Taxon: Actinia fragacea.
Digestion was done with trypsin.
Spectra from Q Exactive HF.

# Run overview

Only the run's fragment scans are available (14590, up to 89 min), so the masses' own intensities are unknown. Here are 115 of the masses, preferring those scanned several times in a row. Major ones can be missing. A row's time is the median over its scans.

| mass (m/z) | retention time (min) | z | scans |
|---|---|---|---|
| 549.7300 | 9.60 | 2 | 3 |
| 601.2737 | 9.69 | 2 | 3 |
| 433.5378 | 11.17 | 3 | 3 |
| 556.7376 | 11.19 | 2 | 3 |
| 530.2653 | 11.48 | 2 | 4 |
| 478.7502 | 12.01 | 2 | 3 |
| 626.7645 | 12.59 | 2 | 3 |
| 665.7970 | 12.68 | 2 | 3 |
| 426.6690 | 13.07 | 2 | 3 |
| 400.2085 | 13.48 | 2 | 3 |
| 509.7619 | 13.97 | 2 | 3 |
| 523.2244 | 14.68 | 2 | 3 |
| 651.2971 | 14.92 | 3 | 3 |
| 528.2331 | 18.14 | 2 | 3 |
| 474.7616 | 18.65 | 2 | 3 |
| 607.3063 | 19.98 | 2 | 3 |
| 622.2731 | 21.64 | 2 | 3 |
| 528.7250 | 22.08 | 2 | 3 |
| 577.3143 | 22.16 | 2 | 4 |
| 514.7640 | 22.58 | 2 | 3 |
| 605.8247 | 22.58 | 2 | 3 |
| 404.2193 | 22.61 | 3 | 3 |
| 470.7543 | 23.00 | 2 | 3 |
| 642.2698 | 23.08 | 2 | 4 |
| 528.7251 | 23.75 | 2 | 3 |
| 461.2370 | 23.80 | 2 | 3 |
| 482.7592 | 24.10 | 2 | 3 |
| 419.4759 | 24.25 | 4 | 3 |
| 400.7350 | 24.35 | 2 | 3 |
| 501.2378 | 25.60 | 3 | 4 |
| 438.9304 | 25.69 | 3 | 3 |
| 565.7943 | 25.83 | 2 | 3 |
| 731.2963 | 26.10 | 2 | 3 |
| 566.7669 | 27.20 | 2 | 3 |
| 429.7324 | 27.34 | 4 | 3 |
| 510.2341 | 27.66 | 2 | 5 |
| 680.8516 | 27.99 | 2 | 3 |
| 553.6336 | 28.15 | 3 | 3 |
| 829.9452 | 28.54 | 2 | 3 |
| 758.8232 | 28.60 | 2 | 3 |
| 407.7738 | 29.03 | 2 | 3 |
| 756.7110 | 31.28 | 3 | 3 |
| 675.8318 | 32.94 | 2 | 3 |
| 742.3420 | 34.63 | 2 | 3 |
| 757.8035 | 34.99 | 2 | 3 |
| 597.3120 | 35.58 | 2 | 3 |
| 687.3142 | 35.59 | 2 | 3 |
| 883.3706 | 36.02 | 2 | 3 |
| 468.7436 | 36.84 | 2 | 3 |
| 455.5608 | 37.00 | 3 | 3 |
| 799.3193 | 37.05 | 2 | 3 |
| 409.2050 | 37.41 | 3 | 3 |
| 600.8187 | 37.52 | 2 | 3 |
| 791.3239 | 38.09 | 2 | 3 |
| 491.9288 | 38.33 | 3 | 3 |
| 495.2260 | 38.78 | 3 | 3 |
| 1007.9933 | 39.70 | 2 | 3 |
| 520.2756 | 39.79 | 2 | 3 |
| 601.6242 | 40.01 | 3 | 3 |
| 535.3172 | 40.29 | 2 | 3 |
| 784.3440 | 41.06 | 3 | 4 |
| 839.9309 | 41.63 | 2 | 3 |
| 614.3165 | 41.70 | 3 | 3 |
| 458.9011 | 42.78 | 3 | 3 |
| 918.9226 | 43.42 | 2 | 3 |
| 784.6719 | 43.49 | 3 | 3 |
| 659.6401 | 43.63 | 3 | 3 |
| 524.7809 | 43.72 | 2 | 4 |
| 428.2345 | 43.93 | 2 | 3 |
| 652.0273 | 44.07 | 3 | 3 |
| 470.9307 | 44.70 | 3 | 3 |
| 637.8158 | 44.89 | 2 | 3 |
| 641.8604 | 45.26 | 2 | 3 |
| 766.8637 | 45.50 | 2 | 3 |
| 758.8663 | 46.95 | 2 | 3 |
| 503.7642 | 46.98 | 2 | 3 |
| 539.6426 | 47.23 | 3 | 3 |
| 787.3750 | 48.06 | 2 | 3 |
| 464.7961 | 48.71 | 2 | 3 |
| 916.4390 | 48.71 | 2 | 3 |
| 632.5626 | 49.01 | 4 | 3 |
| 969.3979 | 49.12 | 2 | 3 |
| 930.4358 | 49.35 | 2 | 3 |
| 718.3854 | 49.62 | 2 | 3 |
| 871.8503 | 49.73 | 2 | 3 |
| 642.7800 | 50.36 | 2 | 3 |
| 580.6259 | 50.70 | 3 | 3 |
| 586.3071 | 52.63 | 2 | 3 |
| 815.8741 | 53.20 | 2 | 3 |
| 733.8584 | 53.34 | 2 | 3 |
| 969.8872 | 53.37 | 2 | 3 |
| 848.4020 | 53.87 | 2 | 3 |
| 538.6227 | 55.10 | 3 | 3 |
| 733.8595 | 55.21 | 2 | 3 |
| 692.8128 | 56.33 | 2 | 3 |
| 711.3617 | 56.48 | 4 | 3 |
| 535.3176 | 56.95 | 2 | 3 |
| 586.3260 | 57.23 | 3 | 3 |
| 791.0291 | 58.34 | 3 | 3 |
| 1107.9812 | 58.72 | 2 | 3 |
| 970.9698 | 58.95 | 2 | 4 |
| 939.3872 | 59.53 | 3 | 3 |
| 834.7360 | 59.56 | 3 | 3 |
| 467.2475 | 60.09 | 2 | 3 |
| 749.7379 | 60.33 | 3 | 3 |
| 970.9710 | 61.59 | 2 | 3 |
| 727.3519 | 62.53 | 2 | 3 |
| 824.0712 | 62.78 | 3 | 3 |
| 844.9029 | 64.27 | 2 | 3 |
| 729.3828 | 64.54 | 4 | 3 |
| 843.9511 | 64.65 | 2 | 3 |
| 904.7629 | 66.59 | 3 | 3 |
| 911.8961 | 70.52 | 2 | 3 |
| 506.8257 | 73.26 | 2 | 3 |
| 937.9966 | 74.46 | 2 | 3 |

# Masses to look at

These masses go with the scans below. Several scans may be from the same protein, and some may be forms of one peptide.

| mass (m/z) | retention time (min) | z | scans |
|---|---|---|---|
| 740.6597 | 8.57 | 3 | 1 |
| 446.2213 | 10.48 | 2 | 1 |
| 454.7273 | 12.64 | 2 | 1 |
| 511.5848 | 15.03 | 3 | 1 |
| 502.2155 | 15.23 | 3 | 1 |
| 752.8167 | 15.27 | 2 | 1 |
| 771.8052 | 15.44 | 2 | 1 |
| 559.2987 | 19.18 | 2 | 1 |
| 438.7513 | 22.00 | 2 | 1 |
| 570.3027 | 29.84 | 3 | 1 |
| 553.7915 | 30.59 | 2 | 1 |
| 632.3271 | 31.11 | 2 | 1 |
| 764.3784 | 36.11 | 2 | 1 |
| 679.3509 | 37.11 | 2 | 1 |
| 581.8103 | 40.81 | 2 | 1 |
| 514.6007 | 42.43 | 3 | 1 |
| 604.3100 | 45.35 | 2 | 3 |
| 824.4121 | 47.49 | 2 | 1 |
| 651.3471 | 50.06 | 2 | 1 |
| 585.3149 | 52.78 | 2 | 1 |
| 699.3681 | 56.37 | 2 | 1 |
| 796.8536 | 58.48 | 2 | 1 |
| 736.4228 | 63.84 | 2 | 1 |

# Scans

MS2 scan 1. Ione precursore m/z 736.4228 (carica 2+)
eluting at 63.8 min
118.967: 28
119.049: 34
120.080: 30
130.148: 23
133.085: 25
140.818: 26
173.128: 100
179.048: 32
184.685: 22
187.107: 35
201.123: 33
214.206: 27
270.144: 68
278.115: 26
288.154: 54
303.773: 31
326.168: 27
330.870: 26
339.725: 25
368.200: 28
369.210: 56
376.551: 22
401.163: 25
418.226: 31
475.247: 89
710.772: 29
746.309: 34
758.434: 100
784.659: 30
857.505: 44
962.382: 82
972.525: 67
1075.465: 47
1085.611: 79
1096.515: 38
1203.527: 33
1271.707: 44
Peak annotations:
m/z 418.23: y4+
m/z 475.25: y5+ +G
m/z 758.43: y8+ +GLL
m/z 857.51: y9+ +V
m/z 972.53: y10+ +D
m/z 1085.61: y11+ +I
m/z 1271.71: y13+ +SV
m/z 201.12: b2+ +SL
m/z 288.15: b3+ +S
m/z 270.14: b3-H2O+
m/z 369.21: b4-H2O+
m/z 173.13: a2+
m/z 187.11: internal SV
Interpretation: SLSVIDVGLLGPSSK [99%]
From: Vesicle-fusing ATPase (LOC116306047, A0A6P8IX45, Actinia tenebrosa)

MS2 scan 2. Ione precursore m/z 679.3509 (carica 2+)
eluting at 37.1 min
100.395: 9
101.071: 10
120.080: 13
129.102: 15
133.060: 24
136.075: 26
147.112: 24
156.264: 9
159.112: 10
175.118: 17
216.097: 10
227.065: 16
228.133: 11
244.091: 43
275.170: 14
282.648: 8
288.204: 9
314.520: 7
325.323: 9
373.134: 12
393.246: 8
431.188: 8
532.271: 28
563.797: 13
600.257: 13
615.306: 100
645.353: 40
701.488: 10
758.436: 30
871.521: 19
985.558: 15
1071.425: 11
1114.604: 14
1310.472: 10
Peak annotations:
m/z 147.11: y1+ +K
m/z 275.17: y2+ +Q
m/z 532.27: y4+ +EQ
m/z 645.35: y5+ +L
m/z 758.44: y6+ +L
m/z 871.52: y7+ +L
m/z 985.56: y8+ +N
m/z 1114.60: y9+ +E
m/z 244.09: b2+ +DQ
m/z 373.13: b3+ +E
m/z 600.26: b5+ +NL
m/z 129.10: y1-H2O+
m/z 227.07: b2-NH3+
m/z 216.10: a2+
m/z 228.13: internal NL
m/z 101.07: Imm-Q
Interpretation: DQENLLLEQQK [99%]
From: Switch-associated protein 70-like (LOC116303334, A0A6P8IQN5, Actinia tenebrosa)

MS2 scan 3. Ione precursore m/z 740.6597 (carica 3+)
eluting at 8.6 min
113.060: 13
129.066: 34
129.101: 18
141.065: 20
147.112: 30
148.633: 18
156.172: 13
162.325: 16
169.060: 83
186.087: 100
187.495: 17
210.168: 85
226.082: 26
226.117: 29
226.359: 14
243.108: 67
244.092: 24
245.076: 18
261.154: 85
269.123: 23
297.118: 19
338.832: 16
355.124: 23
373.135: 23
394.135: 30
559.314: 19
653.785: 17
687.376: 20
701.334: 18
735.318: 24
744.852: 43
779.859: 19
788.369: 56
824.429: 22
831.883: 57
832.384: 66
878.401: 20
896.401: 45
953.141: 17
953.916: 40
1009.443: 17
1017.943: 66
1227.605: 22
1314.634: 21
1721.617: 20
Peak annotations:
m/z 147.11: y1+ +K
m/z 261.15: y2+ +N
m/z 559.31: y5+ +NAI
m/z 687.38: y6+ +Q
m/z 824.43: y7+ +H
m/z 1227.61: y11+
m/z 1314.63: y12+ +S
m/z 701.33: y13++ +S
m/z 744.85: y14++ +S
m/z 788.37: y15++ +S
m/z 831.88: y16++ +S
m/z 896.40: y17++ +E
m/z 953.92: y18++ +D
m/z 1017.94: y20++ +GA
m/z 186.09: b2+ +GQ
m/z 243.11: b3+ +G
m/z 129.10: y1-H2O+
m/z 779.86: y15-NH3++
m/z 1009.44: y20-NH3++
m/z 169.06: b2-NH3+
m/z 226.08: b3-NH3+
m/z 297.12: b4-NH3+
m/z 129.07: internal GA
m/z 244.09: internal GAD
m/z 245.08: internal DE
m/z 373.14: internal GADE
m/z 832.38: y16++ 13C
Interpretation: GQGADESSSSSSNTTHQNAINK [90%]
From: Actin-related protein 2/3 complex subunit (LOC116291185, A0A6P8HNC4, Actinia tenebrosa)

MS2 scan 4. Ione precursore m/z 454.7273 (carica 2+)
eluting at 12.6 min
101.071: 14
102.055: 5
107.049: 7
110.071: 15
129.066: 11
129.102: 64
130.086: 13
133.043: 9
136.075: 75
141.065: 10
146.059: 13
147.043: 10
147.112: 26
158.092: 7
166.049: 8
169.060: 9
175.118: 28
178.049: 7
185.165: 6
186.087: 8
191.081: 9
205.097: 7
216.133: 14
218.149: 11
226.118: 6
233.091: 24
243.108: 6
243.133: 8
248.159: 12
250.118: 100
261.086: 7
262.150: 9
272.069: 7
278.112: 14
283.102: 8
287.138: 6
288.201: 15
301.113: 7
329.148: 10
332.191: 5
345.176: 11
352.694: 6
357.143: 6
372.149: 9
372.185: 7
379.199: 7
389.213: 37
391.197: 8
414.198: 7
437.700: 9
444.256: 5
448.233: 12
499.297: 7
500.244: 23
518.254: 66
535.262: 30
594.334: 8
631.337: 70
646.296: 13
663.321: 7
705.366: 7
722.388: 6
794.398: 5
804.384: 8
Peak annotations:
m/z 147.11: y1+ +K
m/z 218.15: y2+ +A
m/z 332.19: y3+ +N
m/z 389.21: y4+ +G
m/z 518.25: y5+ +E
m/z 631.34: y6+ +I
m/z 794.40: y7+ +Y
m/z 278.11: b2+ +NY
m/z 391.20: b3+ +I
m/z 129.10: y1-H2O+
m/z 130.09: y1-NH3+
m/z 372.19: y4-NH3+
m/z 500.24: y5-H2O+
m/z 261.09: b2-NH3+
m/z 250.12: a2+
m/z 158.09: internal NA-CO
m/z 186.09: internal NA
m/z 243.11: internal GNA
m/z 243.13: internal IE
m/z 283.10: internal EGN-H2O
m/z 301.11: internal EGN
m/z 372.15: internal EGNA
m/z 414.20: internal IEGN
m/z 102.06: Imm-E
m/z 136.08: Imm-Y
Interpretation: NYIEGNAK [99%]
From: Four and a half LIM domains protein 2-like (LOC116299766, A0A6P8IAU5, Actinia tenebrosa)

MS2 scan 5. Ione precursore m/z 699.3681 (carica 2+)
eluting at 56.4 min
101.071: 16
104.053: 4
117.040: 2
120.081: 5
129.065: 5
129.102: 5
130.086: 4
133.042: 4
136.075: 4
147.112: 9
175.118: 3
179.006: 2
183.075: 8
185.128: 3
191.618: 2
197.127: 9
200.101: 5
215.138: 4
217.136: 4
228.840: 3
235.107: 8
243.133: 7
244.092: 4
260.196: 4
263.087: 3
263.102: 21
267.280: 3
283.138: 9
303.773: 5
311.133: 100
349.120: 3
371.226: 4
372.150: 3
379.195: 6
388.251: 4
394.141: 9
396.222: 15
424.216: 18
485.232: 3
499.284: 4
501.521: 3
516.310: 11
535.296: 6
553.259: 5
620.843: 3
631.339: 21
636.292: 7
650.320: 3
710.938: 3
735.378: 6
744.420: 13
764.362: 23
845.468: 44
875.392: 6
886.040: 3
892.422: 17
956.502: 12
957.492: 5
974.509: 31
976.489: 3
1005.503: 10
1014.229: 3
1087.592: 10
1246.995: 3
Peak annotations:
m/z 147.11: y1+ +K
m/z 260.20: y2+ +L
m/z 388.25: y3+ +Q
m/z 516.31: y4+ +Q
m/z 631.34: y5+ +D
m/z 744.42: y6+ +L
m/z 845.47: y7+ +T
m/z 974.51: y8+ +E
m/z 1087.59: y9+ +I
m/z 183.08: b2+ +(-17.03)-QA
m/z 311.13: b3+ +Q
m/z 424.22: b4+ +I
m/z 553.26: b5+ +E
m/z 129.10: y1-H2O+
m/z 130.09: y1-NH3+
m/z 371.23: y3-NH3+
m/z 499.28: y4-NH3+
m/z 956.50: y8-H2O+
m/z 957.49: y8-NH3+
m/z 535.30: y9-H2O++
m/z 636.29: b6-H2O+
m/z 283.14: a3+
m/z 396.22: a4+
m/z 197.13: internal TL-H2O
m/z 200.10: internal AQ
m/z 215.14: internal TL
m/z 243.13: internal IE
m/z 244.09: internal DQ
m/z 372.15: internal DQQ
m/z 485.23: internal LDQQ
m/z 101.07: Imm-Q
Interpretation: (-17.03)-QAQIETLDQQLK [99%]
From: Sorting nexin-2 (LOC116297462, A0A6P8IA27, Actinia tenebrosa)
Likely interfering peptide: DFMIQGGDFVNR/2 at m/z 699.83, with y1+ 175.12, b2+ 263.10, b3+ 394.14, y5+ 650.32, y7+ 764.36, y8+ 892.42, y9+ 1005.50

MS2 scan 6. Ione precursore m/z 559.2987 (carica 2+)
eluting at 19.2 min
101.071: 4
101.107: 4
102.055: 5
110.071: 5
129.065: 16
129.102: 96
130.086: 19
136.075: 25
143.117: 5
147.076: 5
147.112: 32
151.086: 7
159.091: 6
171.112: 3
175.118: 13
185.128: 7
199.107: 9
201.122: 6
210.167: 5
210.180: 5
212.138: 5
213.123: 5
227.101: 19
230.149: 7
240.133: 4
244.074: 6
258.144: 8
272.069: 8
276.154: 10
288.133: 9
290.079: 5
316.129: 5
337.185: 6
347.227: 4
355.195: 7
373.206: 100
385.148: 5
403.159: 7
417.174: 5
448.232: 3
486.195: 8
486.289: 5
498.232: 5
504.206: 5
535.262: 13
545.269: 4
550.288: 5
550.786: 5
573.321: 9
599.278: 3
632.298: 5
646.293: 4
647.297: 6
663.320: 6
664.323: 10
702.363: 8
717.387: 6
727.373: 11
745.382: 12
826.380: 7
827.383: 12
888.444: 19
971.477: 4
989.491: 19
Peak annotations:
m/z 147.11: y1+ +K
m/z 276.15: y2+ +E
m/z 373.21: y3+ +P
m/z 486.29: y4+ +I
m/z 573.32: y5+ +S
m/z 702.36: y6+ +E
m/z 888.44: y7+ +W
m/z 989.49: y8+ +T
m/z 230.15: b2+ +KT
m/z 545.27: b4+ +WE
m/z 632.30: b5+ +S
m/z 745.38: b6+ +I
m/z 971.48: b8+ +PE
m/z 129.10: y1-H2O+
m/z 130.09: y1-NH3+
m/z 258.14: y2-H2O+
m/z 355.20: y3-H2O+
m/z 212.14: b2-H2O+
m/z 213.12: b2-NH3+
m/z 727.37: b6-H2O+
m/z 101.11: a1+
m/z 717.39: a6+
m/z 550.29: parent-H2O++
m/z 550.79: parent-NH3++
m/z 199.11: internal PE-CO
m/z 201.12: internal SI
m/z 227.10: internal PE
m/z 288.13: internal TW
m/z 316.13: internal WE
m/z 385.15: internal WES-H2O
m/z 403.16: internal WES
m/z 417.17: internal TWE
m/z 504.21: internal TWES
m/z 102.06: Imm-E
m/z 159.09: Imm-W
Interpretation: KTWESIPEK [99%]
From: dihydrofolate reductase (LOC116293457, A0A6P8HK35, Actinia tenebrosa)

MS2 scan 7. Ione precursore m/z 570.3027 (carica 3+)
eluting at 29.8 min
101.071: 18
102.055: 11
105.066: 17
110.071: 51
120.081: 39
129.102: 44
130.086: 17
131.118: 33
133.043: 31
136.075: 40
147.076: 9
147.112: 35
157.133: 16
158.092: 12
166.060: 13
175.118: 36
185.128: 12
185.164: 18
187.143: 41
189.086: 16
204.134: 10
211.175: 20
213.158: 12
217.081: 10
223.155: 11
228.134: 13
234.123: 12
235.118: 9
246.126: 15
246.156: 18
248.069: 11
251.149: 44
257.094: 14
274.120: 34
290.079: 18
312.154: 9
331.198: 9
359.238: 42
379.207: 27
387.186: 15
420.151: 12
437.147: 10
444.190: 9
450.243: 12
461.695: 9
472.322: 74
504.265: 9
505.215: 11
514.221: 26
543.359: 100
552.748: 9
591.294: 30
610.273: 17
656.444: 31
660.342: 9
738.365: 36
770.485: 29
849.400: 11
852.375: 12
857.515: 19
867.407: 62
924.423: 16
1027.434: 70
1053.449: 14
Peak annotations:
m/z 175.12: y1+ +R
m/z 246.16: y2+ +A
m/z 359.24: y3+ +L
m/z 472.32: y4+ +I
m/z 543.36: y5+ +A
m/z 656.44: y6+ +L
m/z 770.49: y7+ +N
m/z 857.52: y8+ +S
m/z 251.15: b2+ +LH
m/z 379.21: b3+ +Q
m/z 450.24: b4+ +A
m/z 610.27: b5+ +C(+57.02)
m/z 852.38: b7+ +QN
m/z 1053.45: b9+ +SN
m/z 158.09: y1-NH3+
m/z 461.70: b8-NH3++
m/z 223.16: a2+
m/z 101.07: Imm-Q
m/z 110.07: Imm-H
m/z 133.04: Imm-C(cam)
Interpretation: LHQAC(+57.02)QNSNLAILAR [99%]
From: CUB and sushi domain-containing protein 3-like (LOC116308432, A0A6P8J4X4, Actinia tenebrosa)

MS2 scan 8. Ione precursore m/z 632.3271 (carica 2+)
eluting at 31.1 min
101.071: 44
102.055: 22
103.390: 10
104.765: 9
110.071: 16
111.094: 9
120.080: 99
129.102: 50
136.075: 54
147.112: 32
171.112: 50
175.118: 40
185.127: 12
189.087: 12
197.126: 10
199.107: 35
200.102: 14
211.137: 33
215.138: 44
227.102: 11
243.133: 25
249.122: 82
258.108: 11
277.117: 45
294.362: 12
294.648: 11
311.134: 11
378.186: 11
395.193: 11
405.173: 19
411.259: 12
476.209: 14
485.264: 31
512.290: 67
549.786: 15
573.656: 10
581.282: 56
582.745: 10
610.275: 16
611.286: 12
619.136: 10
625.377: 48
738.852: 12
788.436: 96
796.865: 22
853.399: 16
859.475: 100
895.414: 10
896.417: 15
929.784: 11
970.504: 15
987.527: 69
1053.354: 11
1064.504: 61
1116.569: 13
Peak annotations:
m/z 175.12: y1+ +R
m/z 512.29: y4+ +SHI
m/z 625.38: y5+ +L
m/z 788.44: y6+ +Y
m/z 859.48: y7+ +A
m/z 987.53: y8+ +Q
m/z 1116.57: y9+ +E
m/z 277.12: b2+ +FE
m/z 405.17: b3+ +Q
m/z 476.21: b4+ +A
m/z 970.50: y8-NH3+
m/z 485.26: y8-H2O++
m/z 549.79: y9-H2O++
m/z 249.12: a2+
m/z 200.10: internal QA
m/z 258.11: internal EQ
m/z 101.07: Imm-Q
m/z 102.06: Imm-E
m/z 110.07: Imm-H
m/z 120.08: Imm-F
m/z 136.08: Imm-Y
Interpretation: FEQAYLSHIR [99%]
From: ATP synthase subunit alpha (LOC116299282, A0A6P8ICY6, Actinia tenebrosa)

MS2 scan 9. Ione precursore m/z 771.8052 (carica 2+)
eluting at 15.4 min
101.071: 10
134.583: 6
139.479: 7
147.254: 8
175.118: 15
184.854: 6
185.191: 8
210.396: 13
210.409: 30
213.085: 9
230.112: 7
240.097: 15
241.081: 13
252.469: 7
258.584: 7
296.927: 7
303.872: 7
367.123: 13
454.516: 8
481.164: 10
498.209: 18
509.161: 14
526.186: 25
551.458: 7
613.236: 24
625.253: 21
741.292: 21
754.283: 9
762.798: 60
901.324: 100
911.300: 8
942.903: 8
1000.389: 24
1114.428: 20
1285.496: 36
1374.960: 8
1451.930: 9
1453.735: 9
Peak annotations:
m/z 175.12: y1+ +R
m/z 498.21: y3+ +C(+57.02)Y
m/z 613.24: y4+ +D
m/z 741.29: y5+ +Q
m/z 901.32: y6+ +C(+57.02)
m/z 1000.39: y7+ +V
m/z 1114.43: y8+ +N
m/z 1285.50: y10+ +GN
m/z 240.10: b2-H2O+
m/z 241.08: b2-NH3+
m/z 526.19: b5-NH3+
m/z 625.25: b6-NH3+
m/z 101.07: a1+
m/z 230.11: a2+
m/z 762.80: parent-H2O++
Interpretation: QEGNNVC(+57.02)QDC(+57.02)YR [99%]
From: Testin-like (LOC116301241, A0A6P8IHD7, Actinia tenebrosa)

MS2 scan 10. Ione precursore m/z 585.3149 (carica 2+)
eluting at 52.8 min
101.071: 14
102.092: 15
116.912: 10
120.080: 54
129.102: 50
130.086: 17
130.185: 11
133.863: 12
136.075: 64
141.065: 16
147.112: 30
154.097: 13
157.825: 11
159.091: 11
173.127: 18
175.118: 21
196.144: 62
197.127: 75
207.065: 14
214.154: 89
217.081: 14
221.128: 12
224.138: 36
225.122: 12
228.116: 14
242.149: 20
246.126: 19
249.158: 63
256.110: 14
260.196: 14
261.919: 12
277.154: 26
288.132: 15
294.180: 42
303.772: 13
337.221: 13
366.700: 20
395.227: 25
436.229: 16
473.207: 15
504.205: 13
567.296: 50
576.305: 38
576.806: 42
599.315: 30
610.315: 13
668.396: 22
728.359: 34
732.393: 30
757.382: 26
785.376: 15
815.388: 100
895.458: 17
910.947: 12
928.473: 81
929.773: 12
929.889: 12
Peak annotations:
m/z 147.11: y1+ +K
m/z 294.18: y2+ +F
m/z 395.23: y3+ +T
m/z 599.32: y5+ +GF
m/z 728.36: y6+ +E
m/z 815.39: y7+ +S
m/z 928.47: y8+ +L
m/z 242.15: b2+ +QL
m/z 129.10: y1-H2O+
m/z 130.09: y1-NH3+
m/z 277.15: y2-NH3+
m/z 224.14: b2-H2O+
m/z 225.12: b2-NH3+
m/z 337.22: b3-H2O+
m/z 610.32: b6-H2O+
m/z 757.38: b7-H2O+
m/z 101.07: a1+
m/z 214.15: a2+
m/z 576.31: parent-H2O++
m/z 217.08: internal SE
m/z 120.08: Imm-F
m/z 576.81: parent-H2O++ 13C
Interpretation: QLLSEGFTFK [99%]
From: Testin-like (LOC116301241, A0A6P8IHD7, Actinia tenebrosa)

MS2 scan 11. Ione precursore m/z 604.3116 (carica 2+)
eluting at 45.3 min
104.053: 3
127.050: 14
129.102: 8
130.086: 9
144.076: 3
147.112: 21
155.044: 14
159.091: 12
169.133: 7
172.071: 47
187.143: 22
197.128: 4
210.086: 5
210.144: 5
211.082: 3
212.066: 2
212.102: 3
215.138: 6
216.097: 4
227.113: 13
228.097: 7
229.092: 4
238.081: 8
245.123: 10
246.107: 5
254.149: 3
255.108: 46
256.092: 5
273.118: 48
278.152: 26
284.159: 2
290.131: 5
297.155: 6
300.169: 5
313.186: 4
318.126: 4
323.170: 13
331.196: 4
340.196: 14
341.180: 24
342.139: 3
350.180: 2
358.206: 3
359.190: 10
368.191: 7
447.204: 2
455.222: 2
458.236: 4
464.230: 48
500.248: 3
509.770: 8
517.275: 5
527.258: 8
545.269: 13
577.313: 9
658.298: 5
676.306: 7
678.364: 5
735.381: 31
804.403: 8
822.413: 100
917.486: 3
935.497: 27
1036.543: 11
Peak annotations: none made
Interpretation: no peptide assigned

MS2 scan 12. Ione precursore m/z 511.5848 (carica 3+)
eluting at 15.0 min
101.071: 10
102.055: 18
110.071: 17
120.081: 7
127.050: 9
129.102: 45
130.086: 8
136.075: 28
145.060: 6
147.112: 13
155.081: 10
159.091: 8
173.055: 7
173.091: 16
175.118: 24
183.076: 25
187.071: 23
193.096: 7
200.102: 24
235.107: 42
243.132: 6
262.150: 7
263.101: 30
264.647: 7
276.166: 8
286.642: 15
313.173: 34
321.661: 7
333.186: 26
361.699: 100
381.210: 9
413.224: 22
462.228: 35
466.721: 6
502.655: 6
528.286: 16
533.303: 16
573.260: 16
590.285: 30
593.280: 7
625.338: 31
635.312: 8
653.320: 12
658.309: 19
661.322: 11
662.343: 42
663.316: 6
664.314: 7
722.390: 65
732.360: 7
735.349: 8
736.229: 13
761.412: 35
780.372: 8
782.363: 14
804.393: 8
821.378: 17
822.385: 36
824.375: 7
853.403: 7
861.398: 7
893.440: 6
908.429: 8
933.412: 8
Peak annotations:
m/z 175.12: y1+ +R
m/z 262.15: y2+ +S
m/z 333.19: y3+ +A
m/z 462.23: y4+ +E
m/z 590.29: y5+ +Q
m/z 661.32: y6+ +A
m/z 732.36: y7+ +A
m/z 861.40: y8+ +E
m/z 573.26: y5-NH3+
m/z 286.64: y5-H2O++
m/z 183.08: b2-H2O+
m/z 653.32: b6-H2O+
m/z 782.36: b7-H2O+
m/z 853.40: b8-H2O+
m/z 102.06: a1+
m/z 173.09: a2+
m/z 101.07: Imm-Q
Interpretation: EANDKLEAAQEASR at M+1 [99%]
From: Switch-associated protein 70-like (LOC116303334, A0A6P8IQN5, Actinia tenebrosa)

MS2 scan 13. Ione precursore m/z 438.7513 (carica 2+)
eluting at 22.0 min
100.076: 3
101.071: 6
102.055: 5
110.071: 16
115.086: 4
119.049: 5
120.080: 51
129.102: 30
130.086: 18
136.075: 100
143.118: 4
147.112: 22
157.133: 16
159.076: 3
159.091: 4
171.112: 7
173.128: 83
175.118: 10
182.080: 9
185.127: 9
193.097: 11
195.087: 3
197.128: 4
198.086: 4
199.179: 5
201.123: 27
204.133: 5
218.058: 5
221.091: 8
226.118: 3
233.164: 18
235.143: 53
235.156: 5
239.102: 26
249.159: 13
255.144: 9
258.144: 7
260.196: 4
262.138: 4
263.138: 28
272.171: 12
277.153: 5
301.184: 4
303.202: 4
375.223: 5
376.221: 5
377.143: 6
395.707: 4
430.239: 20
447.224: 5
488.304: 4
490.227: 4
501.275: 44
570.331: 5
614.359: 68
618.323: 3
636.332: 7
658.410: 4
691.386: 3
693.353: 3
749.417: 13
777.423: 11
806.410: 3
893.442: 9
Peak annotations:
m/z 175.12: y1+ +R
m/z 272.17: y2+ +P
m/z 430.24: y4+ +GT
m/z 501.28: y5+ +A
m/z 614.36: y6+ +L
m/z 777.42: y7+ +Y
m/z 263.14: b2+ +VY
m/z 376.22: b3+ +L
m/z 255.14: y2-NH3+
m/z 235.14: a2+
m/z 157.13: internal LA-CO
m/z 159.08: internal GT
m/z 185.13: internal LA
m/z 249.16: internal YL-CO
m/z 277.15: internal YL
m/z 136.08: Imm-Y
Interpretation: VYLAGTPR [99%]
From: Switch-associated protein 70-like (LOC116303334, A0A6P8IQN5, Actinia tenebrosa)

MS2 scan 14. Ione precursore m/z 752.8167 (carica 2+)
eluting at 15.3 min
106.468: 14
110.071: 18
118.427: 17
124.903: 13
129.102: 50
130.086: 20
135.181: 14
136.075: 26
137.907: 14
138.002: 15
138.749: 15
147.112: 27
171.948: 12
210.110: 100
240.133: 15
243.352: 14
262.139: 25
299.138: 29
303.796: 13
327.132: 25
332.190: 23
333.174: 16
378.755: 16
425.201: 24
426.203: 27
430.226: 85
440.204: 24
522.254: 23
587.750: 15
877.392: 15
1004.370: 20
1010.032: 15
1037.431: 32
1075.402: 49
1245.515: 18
Peak annotations:
m/z 147.11: y1+ +K
m/z 333.17: y3+ +GE
m/z 430.23: y4+ +P
m/z 877.39: y9+
m/z 1037.43: y10+ +C(+57.02)
m/z 587.75: y11++ +H
m/z 1245.52: y12+ +A
m/z 1004.37: b9+
m/z 1075.40: b10+ +A
m/z 129.10: y1-H2O+
m/z 130.09: y1-NH3+
m/z 110.07: Imm-H
Interpretation: VC(+57.02)AHC(+57.02)GGDFAPGEK [99%]
From: Testin-like (LOC116301241, A0A6P8IHD7, Actinia tenebrosa)

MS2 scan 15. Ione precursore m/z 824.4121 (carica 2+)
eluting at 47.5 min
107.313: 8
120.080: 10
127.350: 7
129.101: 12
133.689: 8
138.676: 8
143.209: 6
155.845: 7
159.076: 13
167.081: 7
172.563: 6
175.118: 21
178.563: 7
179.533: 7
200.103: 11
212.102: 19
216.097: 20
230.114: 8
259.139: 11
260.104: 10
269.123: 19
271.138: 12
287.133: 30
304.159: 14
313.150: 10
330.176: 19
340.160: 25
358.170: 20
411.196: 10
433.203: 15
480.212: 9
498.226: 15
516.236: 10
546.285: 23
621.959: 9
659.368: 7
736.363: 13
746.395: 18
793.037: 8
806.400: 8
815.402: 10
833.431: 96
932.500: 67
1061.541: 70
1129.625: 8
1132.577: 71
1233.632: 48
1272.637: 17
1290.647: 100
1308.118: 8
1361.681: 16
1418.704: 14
Peak annotations:
m/z 175.12: y1+ +R
m/z 304.16: y2+ +E
m/z 433.20: y3+ +E
m/z 546.29: y4+ +L
m/z 659.37: y5+ +I
m/z 746.40: y6+ +S
m/z 833.43: y7+ +S
m/z 932.50: y8+ +V
m/z 1061.54: y9+ +E
m/z 1132.58: y10+ +A
m/z 1233.63: y11+ +T
m/z 1290.65: y12+ +G
m/z 1361.68: y13+ +A
m/z 1418.70: y14+ +G
m/z 159.08: b2+ +AS
m/z 230.11: b3+ +A
m/z 287.13: b4+ +G
m/z 358.17: b5+ +A
m/z 516.24: b7+ +GT
m/z 1272.64: y12-H2O+
m/z 736.36: y15-H2O++
m/z 212.10: b3-H2O+
m/z 269.12: b4-H2O+
m/z 340.16: b5-H2O+
m/z 498.23: b7-H2O+
m/z 259.14: a4+
m/z 330.18: a5+
m/z 815.40: parent-H2O++
m/z 200.10: internal AGA
m/z 216.10: internal SAG
Interpretation: ASAGAGTAEVSSILEER [99%]
From: ATP synthase subunit alpha (LOC116299282, A0A6P8ICY6, Actinia tenebrosa)

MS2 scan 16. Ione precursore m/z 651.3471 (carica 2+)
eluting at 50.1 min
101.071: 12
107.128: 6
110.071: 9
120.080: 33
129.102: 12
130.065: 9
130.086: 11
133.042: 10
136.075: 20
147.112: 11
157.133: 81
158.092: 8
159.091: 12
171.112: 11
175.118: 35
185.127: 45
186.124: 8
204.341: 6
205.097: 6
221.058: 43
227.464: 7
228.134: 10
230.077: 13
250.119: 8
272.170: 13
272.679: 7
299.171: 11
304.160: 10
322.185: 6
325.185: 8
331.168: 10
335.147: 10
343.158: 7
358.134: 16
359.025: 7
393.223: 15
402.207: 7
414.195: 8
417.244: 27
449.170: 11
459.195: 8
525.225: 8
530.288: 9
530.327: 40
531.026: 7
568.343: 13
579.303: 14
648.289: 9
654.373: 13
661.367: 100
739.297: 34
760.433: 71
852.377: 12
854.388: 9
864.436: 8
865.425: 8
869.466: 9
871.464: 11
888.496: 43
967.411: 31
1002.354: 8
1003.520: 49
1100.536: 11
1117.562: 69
Peak annotations:
m/z 175.12: y1+ +R
m/z 304.16: y2+ +E
m/z 417.24: y3+ +L
m/z 530.33: y4+ +L
m/z 661.37: y5+ +M
m/z 760.43: y6+ +V
m/z 888.50: y7+ +Q
m/z 1003.52: y8+ +D
m/z 1117.56: y9+ +N
m/z 185.13: b2+ +AL
m/z 299.17: b3+ +N
m/z 414.20: b4+ +D
m/z 158.09: y1-NH3+
m/z 322.19: y5-H2O++
m/z 871.46: y7-NH3+
m/z 1100.54: y9-NH3+
m/z 525.23: b5-NH3+
m/z 157.13: a2+
m/z 228.13: internal LN
m/z 230.08: internal ND
m/z 343.16: internal LND
m/z 358.13: internal NDQ
m/z 101.07: Imm-Q
Interpretation: ALNDQVMLLER [99%]
From: glutamate carboxypeptidase II (LOC116305801, A0A6P8IWW8, Actinia tenebrosa)

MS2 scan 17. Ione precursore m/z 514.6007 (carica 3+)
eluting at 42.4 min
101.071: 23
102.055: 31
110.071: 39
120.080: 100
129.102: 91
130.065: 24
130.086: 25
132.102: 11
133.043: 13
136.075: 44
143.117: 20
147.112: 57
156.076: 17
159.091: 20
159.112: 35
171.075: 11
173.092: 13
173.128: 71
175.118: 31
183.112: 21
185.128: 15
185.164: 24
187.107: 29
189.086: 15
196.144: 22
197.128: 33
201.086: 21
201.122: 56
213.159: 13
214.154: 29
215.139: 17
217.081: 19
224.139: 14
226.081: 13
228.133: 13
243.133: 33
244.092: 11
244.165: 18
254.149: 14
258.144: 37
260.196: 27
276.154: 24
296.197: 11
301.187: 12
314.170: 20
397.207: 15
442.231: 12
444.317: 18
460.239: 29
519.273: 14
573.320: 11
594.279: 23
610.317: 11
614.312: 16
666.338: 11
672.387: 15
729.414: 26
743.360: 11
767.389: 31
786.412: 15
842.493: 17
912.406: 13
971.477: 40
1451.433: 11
Against scan 10, this peptide measures about 372.17 Da heavier. The peaks in common include that scan's y1+. Shifted by that mass: that scan's y2+ to 666.34 (y5+ here), y3+ to 767.39 (y6+ here), y5+ to 971.48 (y8+ here).
Peak annotations:
m/z 147.11: y1+ +K
m/z 276.15: y2+ +E
m/z 519.27: y4+ +KD
m/z 666.34: y5+ +F
m/z 767.39: y6+ +T
m/z 971.48: y8+ +GF
m/z 594.28: y10++ +SE
m/z 129.10: y1-H2O+
m/z 130.09: y1-NH3+
m/z 258.14: y2-H2O+
m/z 130.07: y2-NH3++
m/z 224.14: b2-H2O+
m/z 610.32: b6-H2O+
m/z 101.07: a1+
m/z 214.15: a2+
m/z 102.06: Imm-E
m/z 120.08: Imm-F
Interpretation: QLLSEGFTFKDEK [99%]
From: Testin-like (LOC116301241, A0A6P8IHD7, Actinia tenebrosa)

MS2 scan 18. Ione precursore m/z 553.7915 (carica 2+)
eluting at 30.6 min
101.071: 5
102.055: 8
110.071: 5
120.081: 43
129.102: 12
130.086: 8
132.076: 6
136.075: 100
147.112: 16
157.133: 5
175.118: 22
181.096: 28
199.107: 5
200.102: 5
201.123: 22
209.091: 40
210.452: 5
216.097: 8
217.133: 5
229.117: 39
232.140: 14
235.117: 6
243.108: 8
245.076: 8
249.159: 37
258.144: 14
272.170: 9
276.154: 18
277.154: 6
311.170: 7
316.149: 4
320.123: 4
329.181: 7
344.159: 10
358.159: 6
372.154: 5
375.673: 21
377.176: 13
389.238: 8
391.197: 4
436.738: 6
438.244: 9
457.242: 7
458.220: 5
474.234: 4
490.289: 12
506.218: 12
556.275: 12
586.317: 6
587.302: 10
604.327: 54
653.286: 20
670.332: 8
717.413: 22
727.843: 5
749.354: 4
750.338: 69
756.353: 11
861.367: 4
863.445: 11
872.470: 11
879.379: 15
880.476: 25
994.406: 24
Peak annotations:
m/z 147.11: y1+ +K
m/z 276.15: y2+ +E
m/z 389.24: y3+ +I
m/z 490.29: y4+ +T
m/z 604.33: y5+ +N
m/z 717.41: y6+ +I
m/z 880.48: y7+ +Y
m/z 129.10: y1-H2O+
m/z 130.09: y1-NH3+
m/z 258.14: y2-H2O+
m/z 586.32: y5-H2O+
m/z 587.30: y5-NH3+
m/z 863.45: y7-NH3+
m/z 209.09: b2-H2O+
m/z 372.15: b3-H2O+
m/z 102.06: a1+
m/z 199.11: a2+
m/z 311.17: internal INT-H2O
m/z 329.18: internal INT
m/z 391.20: internal YIN
m/z 458.22: internal NTIE
m/z 136.08: Imm-Y
Interpretation: EPYINTIEK [99%]
From: dihydrofolate reductase (LOC116293457, A0A6P8HK35, Actinia tenebrosa)
Likely interfering peptide: IDEPFESDR/2 at m/z 554.25, with y1+ 175.12, b2+ 229.12, b3+ 358.16, y3+ 377.18, y4+ 506.22, y5+ 653.29, y6+ 750.34, y7+ 879.38, y8+ 994.41

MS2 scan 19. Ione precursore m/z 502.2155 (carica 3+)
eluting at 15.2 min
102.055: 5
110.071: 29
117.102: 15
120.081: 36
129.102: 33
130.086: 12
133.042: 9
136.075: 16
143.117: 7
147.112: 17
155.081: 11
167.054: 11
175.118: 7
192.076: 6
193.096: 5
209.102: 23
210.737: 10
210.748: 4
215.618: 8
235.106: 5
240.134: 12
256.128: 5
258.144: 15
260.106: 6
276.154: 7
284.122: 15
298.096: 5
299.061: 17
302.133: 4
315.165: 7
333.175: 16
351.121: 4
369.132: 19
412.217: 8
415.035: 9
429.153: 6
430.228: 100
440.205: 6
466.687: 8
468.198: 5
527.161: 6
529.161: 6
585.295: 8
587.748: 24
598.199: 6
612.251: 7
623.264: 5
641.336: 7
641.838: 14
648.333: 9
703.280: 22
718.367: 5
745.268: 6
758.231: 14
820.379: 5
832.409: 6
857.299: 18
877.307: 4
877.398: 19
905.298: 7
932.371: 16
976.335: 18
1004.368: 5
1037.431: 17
The same neutral mass as scan 14, in a different charge state and at about the same time. The peaks in common include scan 14's b9+, y1+, y3+, y4+, y9+, y10+ and y11++.
Peak annotations:
m/z 147.11: y1+ +K
m/z 276.15: y2+ +E
m/z 333.18: y3+ +G
m/z 430.23: y4+ +P
m/z 215.62: y4++
m/z 648.33: y6+ +FA
m/z 820.38: y8+ +GD
m/z 877.40: y9+ +G
m/z 1037.43: y10+ +C(+57.02)
m/z 587.75: y11++ +H
m/z 623.26: y12++ +A
m/z 703.28: y13++ +C(+57.02)
m/z 260.11: b2+ +VC(+57.02)
m/z 468.20: b4+ +AH
m/z 857.30: b8+
m/z 429.15: b8++
m/z 1004.37: b9+ +F
m/z 129.10: y1-H2O+
m/z 130.09: y1-NH3+
m/z 258.14: y2-H2O+
m/z 315.17: y3-H2O+
m/z 412.22: y4-H2O+
m/z 440.21: a4+
m/z 155.08: internal PG
m/z 209.10: internal AH
m/z 284.12: internal PGE
m/z 298.10: internal HC(+57.02)
m/z 369.13: internal C(+57.02)AH
m/z 529.16: internal C(+57.02)AHC(+57.02)
m/z 102.06: Imm-E
m/z 110.07: Imm-H
m/z 120.08: Imm-F
m/z 133.04: Imm-C(cam)
Interpretation: VC(+57.02)AHC(+57.02)GGDFAPGEK [99%]
From: Testin-like (LOC116301241, A0A6P8IHD7, Actinia tenebrosa)

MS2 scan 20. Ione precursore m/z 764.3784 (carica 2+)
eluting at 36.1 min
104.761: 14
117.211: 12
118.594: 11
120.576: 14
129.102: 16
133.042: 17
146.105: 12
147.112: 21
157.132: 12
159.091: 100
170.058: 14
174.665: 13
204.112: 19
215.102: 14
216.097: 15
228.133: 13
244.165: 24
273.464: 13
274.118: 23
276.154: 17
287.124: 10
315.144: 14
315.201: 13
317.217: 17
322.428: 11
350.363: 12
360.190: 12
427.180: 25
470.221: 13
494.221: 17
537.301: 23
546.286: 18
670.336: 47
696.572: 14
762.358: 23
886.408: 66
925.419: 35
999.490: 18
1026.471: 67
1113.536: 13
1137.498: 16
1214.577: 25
Peak annotations:
m/z 147.11: y1+ +K
m/z 244.17: y2+ +P
m/z 315.20: y3+ +A
m/z 670.34: y6+ +PEE
m/z 886.41: y8+ +SE
m/z 999.49: y9+ +L
m/z 1113.54: y10+ +N
m/z 1214.58: y11+ +T
m/z 215.10: b2+ +VD
m/z 129.10: y1-H2O+
m/z 427.18: internal PEEA
Interpretation: VDVTNLSEPEEAPK [99%]
From: Sorting nexin-2 (LOC116297462, A0A6P8IA27, Actinia tenebrosa)

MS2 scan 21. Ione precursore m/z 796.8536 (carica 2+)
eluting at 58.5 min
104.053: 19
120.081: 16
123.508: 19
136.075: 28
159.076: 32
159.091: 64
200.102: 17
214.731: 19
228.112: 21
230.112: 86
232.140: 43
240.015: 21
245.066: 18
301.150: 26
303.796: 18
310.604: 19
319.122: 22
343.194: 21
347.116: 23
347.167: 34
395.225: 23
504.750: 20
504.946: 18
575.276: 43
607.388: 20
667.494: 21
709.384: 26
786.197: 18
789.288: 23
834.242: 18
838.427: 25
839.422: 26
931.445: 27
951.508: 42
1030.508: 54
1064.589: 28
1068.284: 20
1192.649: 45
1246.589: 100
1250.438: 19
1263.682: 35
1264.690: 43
Peak annotations:
m/z 232.14: y2+ +GR
m/z 347.17: y3+ +D
m/z 575.28: y5+ +LD
m/z 931.45: y8+ +ENI
m/z 1030.51: y9+ +V
m/z 1246.59: y11+ +SE
m/z 347.12: b2+ +WC(+57.02)
m/z 319.12: a2+
m/z 159.09: Imm-W
Interpretation: WC(+57.02)SEVENILDDGR [99%]
From: Vesicle-fusing ATPase (LOC116306047, A0A6P8IX45, Actinia tenebrosa)

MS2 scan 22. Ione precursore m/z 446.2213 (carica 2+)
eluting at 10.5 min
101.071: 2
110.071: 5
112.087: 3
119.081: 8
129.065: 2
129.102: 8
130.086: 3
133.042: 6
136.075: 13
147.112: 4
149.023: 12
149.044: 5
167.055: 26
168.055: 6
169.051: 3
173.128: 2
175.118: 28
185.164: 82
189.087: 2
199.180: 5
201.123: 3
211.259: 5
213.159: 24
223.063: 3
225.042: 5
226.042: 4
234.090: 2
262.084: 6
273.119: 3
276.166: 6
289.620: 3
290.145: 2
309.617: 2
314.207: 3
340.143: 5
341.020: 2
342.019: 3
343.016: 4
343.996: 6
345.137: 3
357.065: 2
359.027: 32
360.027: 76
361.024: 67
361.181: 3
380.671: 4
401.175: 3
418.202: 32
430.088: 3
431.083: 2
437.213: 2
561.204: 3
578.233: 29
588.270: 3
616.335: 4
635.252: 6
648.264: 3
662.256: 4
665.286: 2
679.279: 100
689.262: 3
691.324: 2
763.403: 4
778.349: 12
Peak annotations:
m/z 175.12: y1+ +R
m/z 290.15: y2+ +D
m/z 361.18: y3+ +A
m/z 418.20: y4+ +G
m/z 578.23: y5+ +C(+57.02)
m/z 289.62: y5++
m/z 679.28: y6+ +T
m/z 340.14: y6++
m/z 778.35: y7+ +V
m/z 213.16: b2+ +LV
m/z 314.21: b3+ +T
m/z 273.12: y2-NH3+
m/z 401.18: y4-NH3+
m/z 561.20: y5-NH3+
m/z 662.26: y6-NH3+
m/z 380.67: y7-H2O++
m/z 185.16: a2+
m/z 437.21: parent-H2O++
m/z 101.07: internal GA-CO
m/z 129.07: internal GA
m/z 173.13: internal VT-CO
m/z 201.12: internal VT
m/z 234.09: internal TC(+57.02)-CO
m/z 262.08: internal TC(+57.02)
m/z 112.09: Imm-R-NH3
m/z 133.04: Imm-C(cam)
Interpretation: LVTC(+57.02)GADR [99%]
From: Actin-related protein 2/3 complex subunit (LOC116291185, A0A6P8HNC4, Actinia tenebrosa)

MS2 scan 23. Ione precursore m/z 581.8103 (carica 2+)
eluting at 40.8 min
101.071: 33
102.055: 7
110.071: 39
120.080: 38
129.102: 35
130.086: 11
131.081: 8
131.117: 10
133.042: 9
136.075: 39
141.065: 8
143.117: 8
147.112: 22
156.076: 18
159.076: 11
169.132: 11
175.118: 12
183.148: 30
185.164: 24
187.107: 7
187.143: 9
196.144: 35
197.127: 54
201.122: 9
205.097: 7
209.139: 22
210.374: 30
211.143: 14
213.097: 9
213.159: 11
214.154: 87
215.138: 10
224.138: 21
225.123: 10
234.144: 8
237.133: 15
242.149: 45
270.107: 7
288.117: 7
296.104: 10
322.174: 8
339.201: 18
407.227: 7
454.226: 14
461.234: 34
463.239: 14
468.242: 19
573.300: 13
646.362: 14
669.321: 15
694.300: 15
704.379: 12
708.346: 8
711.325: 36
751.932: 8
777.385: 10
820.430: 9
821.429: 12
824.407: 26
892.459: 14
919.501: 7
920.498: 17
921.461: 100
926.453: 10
Peak annotations:
m/z 147.11: y1+ +K
m/z 234.14: y2+ +S
m/z 468.24: y4+ +FS
m/z 711.33: y6+ +QD
m/z 824.41: y7+ +L
m/z 921.46: y8+ +P
m/z 461.23: y8++
m/z 242.15: b2+ +QL
m/z 339.20: b3+ +P
m/z 129.10: y1-H2O+
m/z 130.09: y1-NH3+
m/z 694.30: y6-NH3+
m/z 224.14: b2-H2O+
m/z 225.12: b2-NH3+
m/z 322.17: b3-NH3+
m/z 101.07: a1+
m/z 214.15: a2+
m/z 183.15: internal LP-CO
m/z 211.14: internal LP
m/z 454.23: internal PLQD
m/z 120.08: Imm-F
Interpretation: QLPLQDFSSK [99%]
From: Testin-like (LOC116301241, A0A6P8IHD7, Actinia tenebrosa)

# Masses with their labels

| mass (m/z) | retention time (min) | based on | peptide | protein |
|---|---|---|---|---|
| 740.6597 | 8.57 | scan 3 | GQGADESSSSSSNTTHQNAINK | Actin-related protein 2/3 complex subunit (A0A6P8HNC4) |
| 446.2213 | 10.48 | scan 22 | LVTC(+57.02)GADR | Actin-related protein 2/3 complex subunit (A0A6P8HNC4) |
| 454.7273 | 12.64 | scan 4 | NYIEGNAK | Four and a half LIM domains protein 2-like (A0A6P8IAU5) |
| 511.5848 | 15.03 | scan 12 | EANDKLEAAQEASR at M+1 | Switch-associated protein 70-like (A0A6P8IQN5) |
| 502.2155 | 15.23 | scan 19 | VC(+57.02)AHC(+57.02)GGDFAPGEK | Testin-like (A0A6P8IHD7) |
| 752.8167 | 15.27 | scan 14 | VC(+57.02)AHC(+57.02)GGDFAPGEK | Testin-like (A0A6P8IHD7) |
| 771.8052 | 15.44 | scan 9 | QEGNNVC(+57.02)QDC(+57.02)YR | Testin-like (A0A6P8IHD7) |
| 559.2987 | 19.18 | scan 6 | KTWESIPEK | dihydrofolate reductase (A0A6P8HK35) |
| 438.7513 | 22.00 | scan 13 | VYLAGTPR | Switch-associated protein 70-like (A0A6P8IQN5) |
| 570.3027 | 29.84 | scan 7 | LHQAC(+57.02)QNSNLAILAR | CUB and sushi domain-containing protein 3-like (A0A6P8J4X4) |
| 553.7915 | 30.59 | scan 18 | EPYINTIEK | dihydrofolate reductase (A0A6P8HK35) |
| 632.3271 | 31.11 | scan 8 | FEQAYLSHIR | ATP synthase subunit alpha (A0A6P8ICY6) |
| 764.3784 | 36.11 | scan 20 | VDVTNLSEPEEAPK | Sorting nexin-2 (A0A6P8IA27) |
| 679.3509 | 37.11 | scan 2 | DQENLLLEQQK | Switch-associated protein 70-like (A0A6P8IQN5) |
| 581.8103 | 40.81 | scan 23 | QLPLQDFSSK | Testin-like (A0A6P8IHD7) |
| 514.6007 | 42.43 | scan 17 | QLLSEGFTFKDEK | Testin-like (A0A6P8IHD7) |
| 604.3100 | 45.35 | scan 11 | unknown | - |
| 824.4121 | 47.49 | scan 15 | ASAGAGTAEVSSILEER | ATP synthase subunit alpha (A0A6P8ICY6) |
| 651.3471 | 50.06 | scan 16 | ALNDQVMLLER | glutamate carboxypeptidase II (A0A6P8IWW8) |
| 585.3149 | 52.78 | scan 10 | QLLSEGFTFK | Testin-like (A0A6P8IHD7) |
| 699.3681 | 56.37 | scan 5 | (-17.03)-QAQIETLDQQLK | Sorting nexin-2 (A0A6P8IA27) |
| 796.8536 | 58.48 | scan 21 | WC(+57.02)SEVENILDDGR | Vesicle-fusing ATPase (A0A6P8IX45) |
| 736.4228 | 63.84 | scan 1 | SLSVIDVGLLGPSSK | Vesicle-fusing ATPase (A0A6P8IX45) |

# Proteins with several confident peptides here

- Scans 1 and 21: 2 peptides of Vesicle-fusing ATPase (LOC116306047, A0A6P8IX45, Actinia tenebrosa). These scans cover residues 151-165 and 509-521 of its 740 residues.
- Scans 2, 12 and 13: 3 peptides of Switch-associated protein 70-like (LOC116303334, A0A6P8IQN5, Actinia tenebrosa). These scans cover residues 196-203, 352-362 and 492-505 of its 848 residues.
- Scans 3 and 22: 2 peptides of Actin-related protein 2/3 complex subunit (LOC116291185, A0A6P8HNC4, Actinia tenebrosa). These scans cover residues 70-77 and 314-335 of its 376 residues.
- Scans 5 and 20: 2 peptides of Sorting nexin-2 (LOC116297462, A0A6P8IA27, Actinia tenebrosa). These scans cover residues 78-91 and 284-295 of its 493 residues.
- Scans 6 and 18: 2 peptides of dihydrofolate reductase (LOC116293457, A0A6P8HK35, Actinia tenebrosa). These scans cover residues 58-66 and 106-114 of its 187 residues.
- Scans 8 and 15: 2 peptides of ATP synthase subunit alpha (LOC116299282, A0A6P8ICY6, Actinia tenebrosa). These scans cover residues 44-60 and 509-518 of its 554 residues.
- Scans 9, 10, 14, 17, 19 and 23: 5 peptides of Testin-like (LOC116301241, A0A6P8IHD7, Actinia tenebrosa). These scans cover residues 144-153, 352-364, 378-391 and 481-492 of its 553 residues.